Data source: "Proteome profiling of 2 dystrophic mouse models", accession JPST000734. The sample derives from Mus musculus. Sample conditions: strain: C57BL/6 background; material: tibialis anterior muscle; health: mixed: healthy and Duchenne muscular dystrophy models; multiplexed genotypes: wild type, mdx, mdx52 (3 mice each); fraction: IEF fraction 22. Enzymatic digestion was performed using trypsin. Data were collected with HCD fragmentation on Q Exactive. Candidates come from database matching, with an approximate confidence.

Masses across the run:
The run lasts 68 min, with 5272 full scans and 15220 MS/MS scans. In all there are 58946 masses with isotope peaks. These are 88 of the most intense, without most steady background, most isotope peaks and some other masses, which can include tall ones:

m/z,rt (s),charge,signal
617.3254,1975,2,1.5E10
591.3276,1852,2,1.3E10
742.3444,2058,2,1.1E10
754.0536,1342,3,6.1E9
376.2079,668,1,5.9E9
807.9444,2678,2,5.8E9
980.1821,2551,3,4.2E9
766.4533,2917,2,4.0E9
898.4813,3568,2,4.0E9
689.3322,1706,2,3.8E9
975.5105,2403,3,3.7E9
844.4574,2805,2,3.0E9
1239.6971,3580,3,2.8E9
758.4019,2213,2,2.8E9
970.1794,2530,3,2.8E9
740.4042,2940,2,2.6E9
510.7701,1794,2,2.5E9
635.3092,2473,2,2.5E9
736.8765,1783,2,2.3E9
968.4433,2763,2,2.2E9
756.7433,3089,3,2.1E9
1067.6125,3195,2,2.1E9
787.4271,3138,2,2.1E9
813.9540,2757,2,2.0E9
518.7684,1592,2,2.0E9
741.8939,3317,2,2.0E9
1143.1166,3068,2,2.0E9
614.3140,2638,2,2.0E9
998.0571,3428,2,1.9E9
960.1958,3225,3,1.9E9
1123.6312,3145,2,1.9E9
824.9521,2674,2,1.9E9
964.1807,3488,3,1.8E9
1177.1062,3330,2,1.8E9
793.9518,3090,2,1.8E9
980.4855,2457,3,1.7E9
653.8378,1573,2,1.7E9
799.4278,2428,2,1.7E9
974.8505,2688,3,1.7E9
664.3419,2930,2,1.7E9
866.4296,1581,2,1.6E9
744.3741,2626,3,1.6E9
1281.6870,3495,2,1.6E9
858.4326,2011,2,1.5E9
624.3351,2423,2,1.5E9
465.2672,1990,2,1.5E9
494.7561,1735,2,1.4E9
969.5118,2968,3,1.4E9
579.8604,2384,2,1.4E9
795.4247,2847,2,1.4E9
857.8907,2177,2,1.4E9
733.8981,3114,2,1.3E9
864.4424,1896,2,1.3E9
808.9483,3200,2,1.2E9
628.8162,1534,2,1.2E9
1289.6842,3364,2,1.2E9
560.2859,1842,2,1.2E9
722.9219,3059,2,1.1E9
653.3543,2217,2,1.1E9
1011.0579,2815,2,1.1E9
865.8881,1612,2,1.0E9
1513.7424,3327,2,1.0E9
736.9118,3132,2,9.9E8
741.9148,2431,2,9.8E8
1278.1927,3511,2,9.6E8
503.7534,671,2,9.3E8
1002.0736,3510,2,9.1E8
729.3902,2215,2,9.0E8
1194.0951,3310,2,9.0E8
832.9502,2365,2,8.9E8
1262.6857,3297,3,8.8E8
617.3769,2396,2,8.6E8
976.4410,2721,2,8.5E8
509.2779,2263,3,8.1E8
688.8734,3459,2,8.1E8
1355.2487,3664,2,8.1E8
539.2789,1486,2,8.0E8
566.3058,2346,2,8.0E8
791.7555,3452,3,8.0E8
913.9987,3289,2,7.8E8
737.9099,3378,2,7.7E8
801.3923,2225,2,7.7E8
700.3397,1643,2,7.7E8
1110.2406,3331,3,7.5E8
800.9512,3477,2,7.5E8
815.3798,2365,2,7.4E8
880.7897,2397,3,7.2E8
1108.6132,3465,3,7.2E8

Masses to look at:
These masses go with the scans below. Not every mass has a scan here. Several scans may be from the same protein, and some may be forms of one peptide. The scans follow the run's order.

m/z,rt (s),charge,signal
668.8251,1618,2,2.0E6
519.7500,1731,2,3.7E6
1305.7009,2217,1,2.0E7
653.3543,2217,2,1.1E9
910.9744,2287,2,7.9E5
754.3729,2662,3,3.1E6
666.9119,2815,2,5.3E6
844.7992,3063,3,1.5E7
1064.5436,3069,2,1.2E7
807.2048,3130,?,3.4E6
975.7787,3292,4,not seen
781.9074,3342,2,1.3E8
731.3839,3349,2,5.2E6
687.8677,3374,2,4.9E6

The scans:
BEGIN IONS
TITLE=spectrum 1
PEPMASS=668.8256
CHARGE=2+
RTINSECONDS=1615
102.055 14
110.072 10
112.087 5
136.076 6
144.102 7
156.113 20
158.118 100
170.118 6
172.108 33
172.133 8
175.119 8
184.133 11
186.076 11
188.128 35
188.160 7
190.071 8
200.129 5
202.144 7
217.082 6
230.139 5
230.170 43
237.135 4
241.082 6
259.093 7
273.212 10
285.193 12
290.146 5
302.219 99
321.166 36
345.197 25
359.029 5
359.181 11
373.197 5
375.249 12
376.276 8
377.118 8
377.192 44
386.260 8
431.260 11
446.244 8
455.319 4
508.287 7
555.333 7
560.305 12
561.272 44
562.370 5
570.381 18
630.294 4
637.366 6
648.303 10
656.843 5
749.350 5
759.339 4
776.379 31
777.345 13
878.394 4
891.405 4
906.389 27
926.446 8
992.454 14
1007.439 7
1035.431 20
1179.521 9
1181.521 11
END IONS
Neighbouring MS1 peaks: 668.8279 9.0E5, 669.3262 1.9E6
Ranking:
  [TMT6plex]-DTDSEEEIR[Methyl], 90%
Protein: Calmodulin-1 (Calm1, P0DP26) (or a close relative)
Peaks accounted for: 102.06 is imm E; 172.11 is y1-NH3; 230.17 is tag ion; 285.19 is y2-NH3; 302.22 is y2; 345.20 is b1; 431.26 is y3; 446.24 is b2; 560.31 is y4; 561.27 is b3; 630.29 is b4-H2O; 648.30 is b4; 749.35 is a5; 759.34 is b5-H2O; 776.38 is y6; 777.35 is b5; 878.39 is a6; 891.41 is y7; 906.39 is b6; 992.45 is y8; 1007.44 is a7; 1035.43 is b7

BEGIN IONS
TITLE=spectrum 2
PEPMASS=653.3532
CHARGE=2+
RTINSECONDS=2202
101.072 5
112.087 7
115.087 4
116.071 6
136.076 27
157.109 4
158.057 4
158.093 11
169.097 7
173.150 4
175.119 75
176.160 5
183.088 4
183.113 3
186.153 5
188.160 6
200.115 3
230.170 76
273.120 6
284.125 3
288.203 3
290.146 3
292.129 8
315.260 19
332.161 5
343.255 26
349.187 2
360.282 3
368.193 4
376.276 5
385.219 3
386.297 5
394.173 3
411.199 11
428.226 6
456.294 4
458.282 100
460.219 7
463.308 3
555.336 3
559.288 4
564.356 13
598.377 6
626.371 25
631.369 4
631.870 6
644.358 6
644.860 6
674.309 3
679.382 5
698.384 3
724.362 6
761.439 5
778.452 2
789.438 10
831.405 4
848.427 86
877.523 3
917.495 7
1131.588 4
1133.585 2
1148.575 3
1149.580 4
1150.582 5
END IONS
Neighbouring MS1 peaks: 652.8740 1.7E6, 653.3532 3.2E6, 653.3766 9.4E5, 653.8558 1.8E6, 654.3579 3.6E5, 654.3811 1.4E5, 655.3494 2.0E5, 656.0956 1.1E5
Ranking:
  [TMT6plex]-LDPAYQVDR, 99%
Protein: Myosin-binding protein C, fast-type (Mybpc2, Q5XKE0)
Peaks accounted for: 101.07 is imm Q; 112.09 is imm R-NH3; 136.08 is imm Y; 157.11 is y1-H2O; 158.09 is y1-NH3; 169.10 is int PA; 175.12 is y1; 230.17 is tag ion; 273.12 is y2-NH3; 284.13 is int DPA; 290.15 is y2; 292.13 is int YQ; 315.26 is a1; 332.16 is y5-NH3++; 343.26 is b1; 458.28 is b2; 460.22 is int PAYQ; 555.34 is b3; 559.29 is int PAYQV; 598.38 is a4; 626.37 is b4; 761.44 is a5; 789.44 is b5; 831.41 is y7-NH3; 848.43 is y7; 917.50 is b6; 1131.59 is b8

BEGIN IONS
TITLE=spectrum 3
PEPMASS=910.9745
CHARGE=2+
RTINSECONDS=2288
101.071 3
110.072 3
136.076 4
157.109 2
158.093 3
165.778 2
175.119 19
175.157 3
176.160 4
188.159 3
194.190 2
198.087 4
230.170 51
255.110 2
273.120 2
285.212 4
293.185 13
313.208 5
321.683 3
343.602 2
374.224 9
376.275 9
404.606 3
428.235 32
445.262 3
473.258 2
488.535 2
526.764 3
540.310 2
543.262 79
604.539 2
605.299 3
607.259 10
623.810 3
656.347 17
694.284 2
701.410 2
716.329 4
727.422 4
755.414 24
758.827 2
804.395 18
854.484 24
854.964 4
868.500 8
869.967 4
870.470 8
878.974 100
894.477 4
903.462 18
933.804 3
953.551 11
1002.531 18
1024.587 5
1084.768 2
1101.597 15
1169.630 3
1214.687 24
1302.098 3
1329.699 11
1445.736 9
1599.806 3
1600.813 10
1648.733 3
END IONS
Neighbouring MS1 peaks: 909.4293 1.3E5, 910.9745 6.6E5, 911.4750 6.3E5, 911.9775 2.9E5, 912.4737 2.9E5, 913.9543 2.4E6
Ranking:
  [TMT6plex]-M[Oxidation]DDIVVVAQGSQASR, 99%
Protein: BLOC-1-related complex subunit 5 (Borcs5, Q9D920)
Peaks accounted for: 101.07 is imm Q; 157.11 is y1-H2O; 158.09 is y1-NH3; 175.12 is y1; 230.17 is tag ion; 255.11 is int QGS-H2O; 273.12 is int QGS; 428.24 is b2-CH4SO; 543.26 is b3-CH4SO; 605.30 is y6; 607.26 is b3; 656.35 is y13-H2O++; 716.33 is y7-NH3; 755.41 is b5-CH4SO; 804.40 is y8; 854.48 is b6-CH4SO; 878.97 is prec-CH4SO++; 903.46 is y9; 953.55 is b7-CH4SO; 1002.53 is y10; 1024.59 is b8-CH4SO; 1101.60 is y11; 1214.69 is y12; 1329.70 is y13

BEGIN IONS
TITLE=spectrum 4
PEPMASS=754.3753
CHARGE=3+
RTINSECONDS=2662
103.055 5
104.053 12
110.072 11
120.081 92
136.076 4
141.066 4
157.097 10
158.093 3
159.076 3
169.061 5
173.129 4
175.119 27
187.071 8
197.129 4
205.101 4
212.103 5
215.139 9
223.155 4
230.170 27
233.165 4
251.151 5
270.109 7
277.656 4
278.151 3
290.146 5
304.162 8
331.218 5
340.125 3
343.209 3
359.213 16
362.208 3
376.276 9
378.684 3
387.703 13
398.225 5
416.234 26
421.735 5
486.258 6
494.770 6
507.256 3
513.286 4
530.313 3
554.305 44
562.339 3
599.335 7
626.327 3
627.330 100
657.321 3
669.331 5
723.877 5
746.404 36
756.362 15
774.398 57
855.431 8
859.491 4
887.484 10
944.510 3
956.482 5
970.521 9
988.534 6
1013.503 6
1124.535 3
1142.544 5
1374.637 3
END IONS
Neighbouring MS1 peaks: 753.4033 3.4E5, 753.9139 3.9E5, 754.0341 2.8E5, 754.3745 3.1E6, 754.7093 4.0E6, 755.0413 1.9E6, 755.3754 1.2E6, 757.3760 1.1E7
Ranking:
  [TMT6plex]-EGPNFITMEGTVSDHIER, 99%
Protein: Phosphorylase b kinase regulatory subunit beta (Phkb, Q7TSH2)
Peaks accounted for: 104.05 is imm M; 110.07 is imm H; 120.08 is imm F; 141.07 is int GT-H2O; 158.09 is y1-NH3; 159.08 is int GT; 169.06 is int EG-H2O; 175.12 is y1; 187.07 is int EG; 197.13 is int IT-H2O; 212.10 is int PN; 215.14 is int IT; 223.16 is int HI-CO; 230.17 is tag ion; 251.15 is int HI; 277.66 is y4++; 304.16 is y2; 331.22 is a1; 340.13 is int SDH; 359.21 is b1; 362.21 is int FIT; 378.68 is y6++; 398.23 is b2-H2O; 416.23 is b2; 507.26 is y9++; 513.29 is b3; 554.31 is y4; 599.34 is a4; 627.33 is b4; 669.33 is y5; 746.40 is a5; 756.36 is y6; 774.40 is b5; 855.43 is y7; 859.49 is a6; 887.48 is b6; 956.48 is y8; 970.52 is b7-H2O; 988.53 is b7; 1013.50 is y9; 1124.54 is y10-H2O; 1142.54 is y10; 1374.64 is y12

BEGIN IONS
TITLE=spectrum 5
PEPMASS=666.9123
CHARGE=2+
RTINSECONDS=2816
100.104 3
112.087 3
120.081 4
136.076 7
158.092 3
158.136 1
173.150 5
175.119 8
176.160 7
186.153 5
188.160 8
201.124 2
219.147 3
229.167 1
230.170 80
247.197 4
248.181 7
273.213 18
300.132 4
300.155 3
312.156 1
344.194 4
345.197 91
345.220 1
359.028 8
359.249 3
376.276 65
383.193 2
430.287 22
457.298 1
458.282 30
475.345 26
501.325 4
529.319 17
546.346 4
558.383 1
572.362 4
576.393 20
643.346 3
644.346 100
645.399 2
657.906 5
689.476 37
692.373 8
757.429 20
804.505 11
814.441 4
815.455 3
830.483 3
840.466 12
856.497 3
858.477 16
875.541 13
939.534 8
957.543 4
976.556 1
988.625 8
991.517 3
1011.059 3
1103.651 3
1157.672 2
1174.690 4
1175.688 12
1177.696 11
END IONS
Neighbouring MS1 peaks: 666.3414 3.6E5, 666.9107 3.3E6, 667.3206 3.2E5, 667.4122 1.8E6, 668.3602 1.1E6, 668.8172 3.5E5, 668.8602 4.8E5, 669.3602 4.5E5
Ranking:
  [TMT6plex]-DIADLTVK[TMT6plex], 99%
Protein: Myosin-binding protein C, fast-type (Mybpc2, Q5XKE0)
Peaks accounted for: 201.12 is int TV; 230.17 is tag ion; 300.16 is int IAD; 345.20 is b1; 359.25 is y1-NH3; 376.28 is y1; 430.29 is a2; 458.28 is b2; 475.35 is y2; 501.33 is a3; 529.32 is b3; 558.38 is y3-H2O; 576.39 is y3; 644.35 is b4; 657.91 is prec-H2O++; 689.48 is y4; 757.43 is b5; 804.51 is y5; 830.48 is a6; 840.47 is b6-H2O; 858.48 is b6; 875.54 is y6; 939.53 is b7-H2O; 957.54 is b7; 988.63 is y7

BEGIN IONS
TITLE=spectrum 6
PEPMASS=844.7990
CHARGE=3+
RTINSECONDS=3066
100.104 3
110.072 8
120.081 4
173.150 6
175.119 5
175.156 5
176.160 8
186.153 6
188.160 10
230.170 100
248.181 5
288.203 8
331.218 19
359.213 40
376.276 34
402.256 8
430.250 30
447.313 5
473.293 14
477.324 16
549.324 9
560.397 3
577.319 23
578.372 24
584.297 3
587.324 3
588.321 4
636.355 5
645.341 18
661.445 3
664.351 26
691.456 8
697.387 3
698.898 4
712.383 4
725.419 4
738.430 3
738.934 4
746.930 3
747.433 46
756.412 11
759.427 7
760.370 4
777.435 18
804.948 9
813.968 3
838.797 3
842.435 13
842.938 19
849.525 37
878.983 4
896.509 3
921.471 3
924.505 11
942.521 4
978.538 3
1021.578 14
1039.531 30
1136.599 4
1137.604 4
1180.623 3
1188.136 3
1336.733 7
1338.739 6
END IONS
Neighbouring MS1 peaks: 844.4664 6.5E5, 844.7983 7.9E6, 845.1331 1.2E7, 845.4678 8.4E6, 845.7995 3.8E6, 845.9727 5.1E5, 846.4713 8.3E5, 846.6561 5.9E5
Ranking:
  [TMT6plex]-EAFSLFDK[TMT6plex]DGDGTITTK[TMT6plex], 99%
Protein: Calmodulin-1 (Calm1, P0DP26)
Peaks accounted for: 120.08 is imm F; 230.17 is tag ion; 331.22 is a1; 359.21 is b1; 376.28 is y1; 402.26 is a2; 430.25 is b2; 473.29 is int DK[TMT6plex]; 477.32 is y2; 549.32 is a3; 577.32 is b3; 578.37 is y3; 588.32 is int DK[TMT6plex]D; 636.36 is a4; 645.34 is int DK[TMT6plex]DG; 664.35 is b4; 691.46 is y4; 698.90 is b8++; 738.43 is y10-H2O++; 738.93 is y10-H2O++ iso1; 747.43 is y10++; 756.41 is b9++; 759.43 is b5-H2O; 777.44 is b5; 804.95 is y11++; 838.80 is prec-H2O+++; 842.44 is b11++; 842.94 is b11++ iso1; 849.53 is y6; 896.51 is a6; 921.47 is b13++; 924.51 is b6; 978.54 is y14++; 1021.58 is y8; 1039.53 is b7; 1136.60 is y9; 1137.60 is y9 iso1

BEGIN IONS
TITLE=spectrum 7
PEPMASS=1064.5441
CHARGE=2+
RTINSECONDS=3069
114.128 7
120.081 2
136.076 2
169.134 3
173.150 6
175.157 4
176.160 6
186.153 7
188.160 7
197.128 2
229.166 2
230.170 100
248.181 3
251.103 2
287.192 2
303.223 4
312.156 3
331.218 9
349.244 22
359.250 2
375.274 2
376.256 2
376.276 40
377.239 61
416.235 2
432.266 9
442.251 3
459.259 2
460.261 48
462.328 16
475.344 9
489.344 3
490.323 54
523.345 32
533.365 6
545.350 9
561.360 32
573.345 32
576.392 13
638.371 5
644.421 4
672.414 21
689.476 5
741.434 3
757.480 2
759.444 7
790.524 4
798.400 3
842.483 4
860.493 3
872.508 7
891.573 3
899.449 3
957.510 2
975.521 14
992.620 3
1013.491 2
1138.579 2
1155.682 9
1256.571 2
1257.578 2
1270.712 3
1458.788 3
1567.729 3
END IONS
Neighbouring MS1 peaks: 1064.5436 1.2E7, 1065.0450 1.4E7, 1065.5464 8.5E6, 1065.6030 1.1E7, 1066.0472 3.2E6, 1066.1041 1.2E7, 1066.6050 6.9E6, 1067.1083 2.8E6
Ranking:
  [TMT6plex]-FLAPVDENNTC[Carbamidomethyl]DFK[TMT6plex], 99%
Protein: TBC1 domain family member 1 (Tbc1d1, Q60949)
Peaks accounted for: 120.08 is imm F; 169.13 is int PV-CO; 197.13 is int PV; 230.17 is tag ion; 312.16 is int PVD; 349.24 is a1; 359.25 is y1-NH3; 376.28 is y1; 377.24 is b1; 462.33 is a2; 490.32 is b2; 523.35 is y2; 533.37 is a3; 561.36 is b3; 638.37 is y3; 757.48 is b5; 798.40 is y4; 872.51 is b6; 899.45 is y5; 1013.49 is y6; 1256.57 is y8; 1257.58 is y8 iso1; 1567.73 is y11

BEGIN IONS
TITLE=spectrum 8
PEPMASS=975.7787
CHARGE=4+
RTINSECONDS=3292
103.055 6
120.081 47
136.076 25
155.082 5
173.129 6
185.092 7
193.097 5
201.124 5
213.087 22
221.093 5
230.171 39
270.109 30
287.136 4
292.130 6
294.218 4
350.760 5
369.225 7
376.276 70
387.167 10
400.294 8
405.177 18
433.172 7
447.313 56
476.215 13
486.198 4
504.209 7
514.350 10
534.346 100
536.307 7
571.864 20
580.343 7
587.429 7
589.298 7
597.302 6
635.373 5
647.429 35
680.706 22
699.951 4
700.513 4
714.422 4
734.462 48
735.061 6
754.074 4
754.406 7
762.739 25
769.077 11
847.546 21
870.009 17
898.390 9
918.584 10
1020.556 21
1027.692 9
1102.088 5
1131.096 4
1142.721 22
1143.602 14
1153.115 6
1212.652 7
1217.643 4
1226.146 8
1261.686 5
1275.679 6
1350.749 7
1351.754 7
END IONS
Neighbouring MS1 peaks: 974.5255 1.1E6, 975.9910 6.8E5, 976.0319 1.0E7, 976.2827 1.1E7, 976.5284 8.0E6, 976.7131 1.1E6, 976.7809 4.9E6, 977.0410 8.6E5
Ranking:
  [TMT6plex]-K[TMT6plex]LVIDDVRPEDEGDYTFVPDGYALSLSAK[TMT6plex], 99%
Protein: Myosin-binding protein C, fast-type (Mybpc2, Q5XKE0)
Peaks accounted for: 120.08 is imm F; 136.08 is imm Y; 173.13 is int LS-CO; 185.09 is int PD-CO; 193.10 is int GY-CO; 201.12 is int LS; 213.09 is int PD; 221.09 is int GY; 230.17 is tag ion; 270.11 is int PDG; 292.13 is int GYA; 294.22 is b1++; 350.76 is b2++; 376.28 is y1; 400.29 is b3++; 433.17 is int PDGY; 447.31 is y2; 504.21 is int PDGYA; 514.35 is b5++; 534.35 is y3; 571.86 is b6++; 580.34 is b11+++; 587.43 is b1; 647.43 is y4; 680.71 is b14+++; 700.51 is b2; 734.46 is y5; 735.06 is b15+++; 847.55 is y6; 870.01 is b11++; 918.58 is y7; 1020.56 is b14++; 1027.69 is b5; 1102.09 is b15++; 1142.72 is b6; 1143.60 is b16-H2O++; 1217.64 is b17-NH3++; 1226.15 is b17++; 1275.68 is b18++; 1350.75 is y11; 1351.75 is y11 iso1

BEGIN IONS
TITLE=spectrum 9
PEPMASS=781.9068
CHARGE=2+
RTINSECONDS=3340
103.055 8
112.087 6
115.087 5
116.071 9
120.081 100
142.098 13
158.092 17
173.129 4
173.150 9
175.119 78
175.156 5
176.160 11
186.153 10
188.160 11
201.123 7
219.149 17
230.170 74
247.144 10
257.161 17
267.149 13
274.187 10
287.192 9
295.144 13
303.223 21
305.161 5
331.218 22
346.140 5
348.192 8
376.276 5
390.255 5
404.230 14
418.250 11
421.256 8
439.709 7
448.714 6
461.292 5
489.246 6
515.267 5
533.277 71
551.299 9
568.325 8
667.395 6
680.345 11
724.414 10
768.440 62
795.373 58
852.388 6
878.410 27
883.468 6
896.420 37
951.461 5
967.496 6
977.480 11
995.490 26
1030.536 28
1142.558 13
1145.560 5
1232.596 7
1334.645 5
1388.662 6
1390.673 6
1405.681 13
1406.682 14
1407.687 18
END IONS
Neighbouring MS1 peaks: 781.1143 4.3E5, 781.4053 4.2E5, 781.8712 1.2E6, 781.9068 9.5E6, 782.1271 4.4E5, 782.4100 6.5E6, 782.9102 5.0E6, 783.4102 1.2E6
Ranking:
  [TMT6plex]-TSDFDTVFFVR, 99%
Protein: Myosin-binding protein C, fast-type (Mybpc2, Q5XKE0)
Peaks accounted for: 112.09 is imm R-NH3; 120.08 is imm F; 158.09 is y1-NH3; 173.13 is int TV-CO; 175.12 is y1; 201.12 is int TV; 219.15 is int VF-CO; 230.17 is tag ion; 247.14 is int VF; 257.16 is y2-NH3; 267.15 is int FF-CO; 274.19 is y2; 295.14 is int FF; 303.22 is a1; 331.22 is b1; 348.19 is int TVF; 390.26 is a2; 404.23 is y3-NH3; 418.25 is b2; 421.26 is y3; 515.27 is b3-H2O; 533.28 is b3; 551.30 is y4-NH3; 568.33 is y4; 667.40 is y5; 680.35 is b4; 768.44 is y6; 795.37 is b5; 878.41 is b6-H2O; 883.47 is y7; 896.42 is b6; 967.50 is a7; 977.48 is b7-H2O; 995.49 is b7; 1030.54 is y8; 1142.56 is b8; 1145.56 is y9; 1232.60 is y10

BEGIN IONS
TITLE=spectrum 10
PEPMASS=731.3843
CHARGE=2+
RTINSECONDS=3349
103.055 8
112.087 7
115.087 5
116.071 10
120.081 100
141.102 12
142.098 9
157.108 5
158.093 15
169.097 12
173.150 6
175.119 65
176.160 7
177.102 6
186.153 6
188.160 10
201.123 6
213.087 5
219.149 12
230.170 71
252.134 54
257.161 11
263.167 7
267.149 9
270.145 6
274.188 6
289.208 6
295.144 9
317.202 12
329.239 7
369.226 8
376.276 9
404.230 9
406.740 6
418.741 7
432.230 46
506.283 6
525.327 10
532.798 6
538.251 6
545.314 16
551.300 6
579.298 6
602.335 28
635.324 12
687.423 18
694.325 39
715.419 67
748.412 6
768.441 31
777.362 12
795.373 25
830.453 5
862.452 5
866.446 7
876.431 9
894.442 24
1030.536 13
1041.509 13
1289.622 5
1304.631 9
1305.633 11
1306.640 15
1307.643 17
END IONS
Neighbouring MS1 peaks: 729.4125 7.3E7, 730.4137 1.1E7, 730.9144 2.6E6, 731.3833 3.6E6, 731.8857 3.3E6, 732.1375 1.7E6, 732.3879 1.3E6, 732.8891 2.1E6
Compared with scan 9, the neutral mass is about 101.04 Da lighter. Recurring here: scan 9's y1, y2, y6 and y8. Shifted by that mass: that scan's b2 to 317.20 (b1 here), b3 to 432.23 (b2 here), b4 to 579.30 (b3 here), b5 to 694.33 (b4 here), b6 to 795.37 (b5 here).
Ranking:
  [TMT6plex]-SDFDTVFFVR, 99%
Protein: Myosin-binding protein C, fast-type (Mybpc2, Q5XKE0)
Peaks accounted for: 112.09 is imm R-NH3; 120.08 is imm F; 157.11 is y1-H2O; 158.09 is y1-NH3; 175.12 is y1; 201.12 is int TV; 230.17 is tag ion; 257.16 is y2-NH3; 267.15 is int FF-CO; 274.19 is y2; 289.21 is a1; 295.14 is int FF; 317.20 is b1; 432.23 is b2; 551.30 is a3; 579.30 is b3; 694.33 is b4; 768.44 is y6; 777.36 is b5-H2O; 795.37 is b5; 866.45 is y7-NH3; 876.43 is b6-H2O; 894.44 is b6; 1030.54 is y8; 1041.51 is b7

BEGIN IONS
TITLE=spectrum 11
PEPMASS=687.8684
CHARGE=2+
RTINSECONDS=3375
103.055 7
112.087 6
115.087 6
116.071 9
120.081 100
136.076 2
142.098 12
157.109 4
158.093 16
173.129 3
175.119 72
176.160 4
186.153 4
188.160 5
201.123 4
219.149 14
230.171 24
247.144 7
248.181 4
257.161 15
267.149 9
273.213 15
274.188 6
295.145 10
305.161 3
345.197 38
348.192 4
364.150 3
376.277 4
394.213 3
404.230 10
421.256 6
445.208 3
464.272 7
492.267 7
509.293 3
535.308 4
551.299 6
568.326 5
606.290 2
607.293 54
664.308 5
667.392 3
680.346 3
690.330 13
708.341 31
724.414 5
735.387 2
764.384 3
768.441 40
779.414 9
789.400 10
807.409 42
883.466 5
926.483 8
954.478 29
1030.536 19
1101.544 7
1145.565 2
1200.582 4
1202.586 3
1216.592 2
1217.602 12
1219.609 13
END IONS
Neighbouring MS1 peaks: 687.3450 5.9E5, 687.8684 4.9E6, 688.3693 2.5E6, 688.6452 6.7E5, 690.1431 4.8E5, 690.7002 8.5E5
Compared with scan 10, this peptide measures about 87.03 Da lighter. Shared peaks include scan 10's y1, y2, y6 and y8. Shifted by that mass: that scan's b2 to 345.20 (b1 here), b3 to 492.27 (b2 here), b4 to 607.29 (b3 here), b5 to 708.34 (b4 here), b6 to 807.41 (b5 here).
Ranking:
  [TMT6plex]-DFDTVFFVR, 99%
Protein: Myosin-binding protein C, fast-type (Mybpc2, Q5XKE0)
Peaks accounted for: 112.09 is imm R-NH3; 120.08 is imm F; 157.11 is y1-H2O; 158.09 is y1-NH3; 173.13 is int TV-CO; 175.12 is y1; 201.12 is int TV; 219.15 is int VF-CO; 230.17 is tag ion; 247.14 is int VF; 257.16 is y2-NH3; 267.15 is int FF-CO; 274.19 is y2; 295.15 is int FF; 345.20 is b1; 348.19 is int TVF; 364.15 is int FDT; 394.21 is int VFF; 404.23 is y3-NH3; 421.26 is y3; 464.27 is a2; 492.27 is b2; 551.30 is y4-NH3; 568.33 is y4; 607.29 is b3; 667.39 is y5; 680.35 is a4; 690.33 is b4-H2O; 708.34 is b4; 768.44 is y6; 779.41 is a5; 789.40 is b5-H2O; 807.41 is b5; 883.47 is y7; 926.48 is a6; 954.48 is b6; 1030.54 is y8; 1101.54 is b7

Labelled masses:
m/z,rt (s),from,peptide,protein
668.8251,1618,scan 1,[TMT6plex]-DTDSEEEIR[Methyl],Calm1 (or a close relative)
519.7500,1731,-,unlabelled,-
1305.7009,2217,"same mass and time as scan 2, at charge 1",[TMT6plex]-LDPAYQVDR,Mybpc2
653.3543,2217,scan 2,[TMT6plex]-LDPAYQVDR,Mybpc2
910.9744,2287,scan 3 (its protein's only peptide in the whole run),[TMT6plex]-M[Oxidation]DDIVVVAQGSQASR,Borcs5 (rests on one peptide)
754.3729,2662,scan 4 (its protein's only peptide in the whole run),[TMT6plex]-EGPNFITMEGTVSDHIER,Phkb (rests on one peptide)
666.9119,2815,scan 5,[TMT6plex]-DIADLTVK[TMT6plex],Mybpc2
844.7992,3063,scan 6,[TMT6plex]-EAFSLFDK[TMT6plex]DGDGTITTK[TMT6plex],Calm1
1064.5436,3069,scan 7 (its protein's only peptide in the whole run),[TMT6plex]-FLAPVDENNTC[Carbamidomethyl]DFK[TMT6plex],Tbc1d1 (rests on one peptide)
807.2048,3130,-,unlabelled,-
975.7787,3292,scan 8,[TMT6plex]-K[TMT6plex]LVIDDVRPEDEGDYTFVPDGYALSLSAK[TMT6plex],Mybpc2
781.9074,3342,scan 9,[TMT6plex]-TSDFDTVFFVR,Mybpc2
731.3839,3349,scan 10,[TMT6plex]-SDFDTVFFVR,Mybpc2
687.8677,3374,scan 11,[TMT6plex]-DFDTVFFVR,Mybpc2

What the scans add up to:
- Scans 1 and 6: 2 peptides of Calmodulin-1 (Calm1, P0DP26). These scans cover residues 15-31 and 79-87 of its 149 residues. 1 of the peptides could also come from a close relative.
- Scans 2, 5, 8, 9, 10 and 11: 6 peptides of Myosin-binding protein C, fast-type (Mybpc2, Q5XKE0). These scans cover residues 257-265, 439-446, 489-517 and 885-895 of its 1136 residues.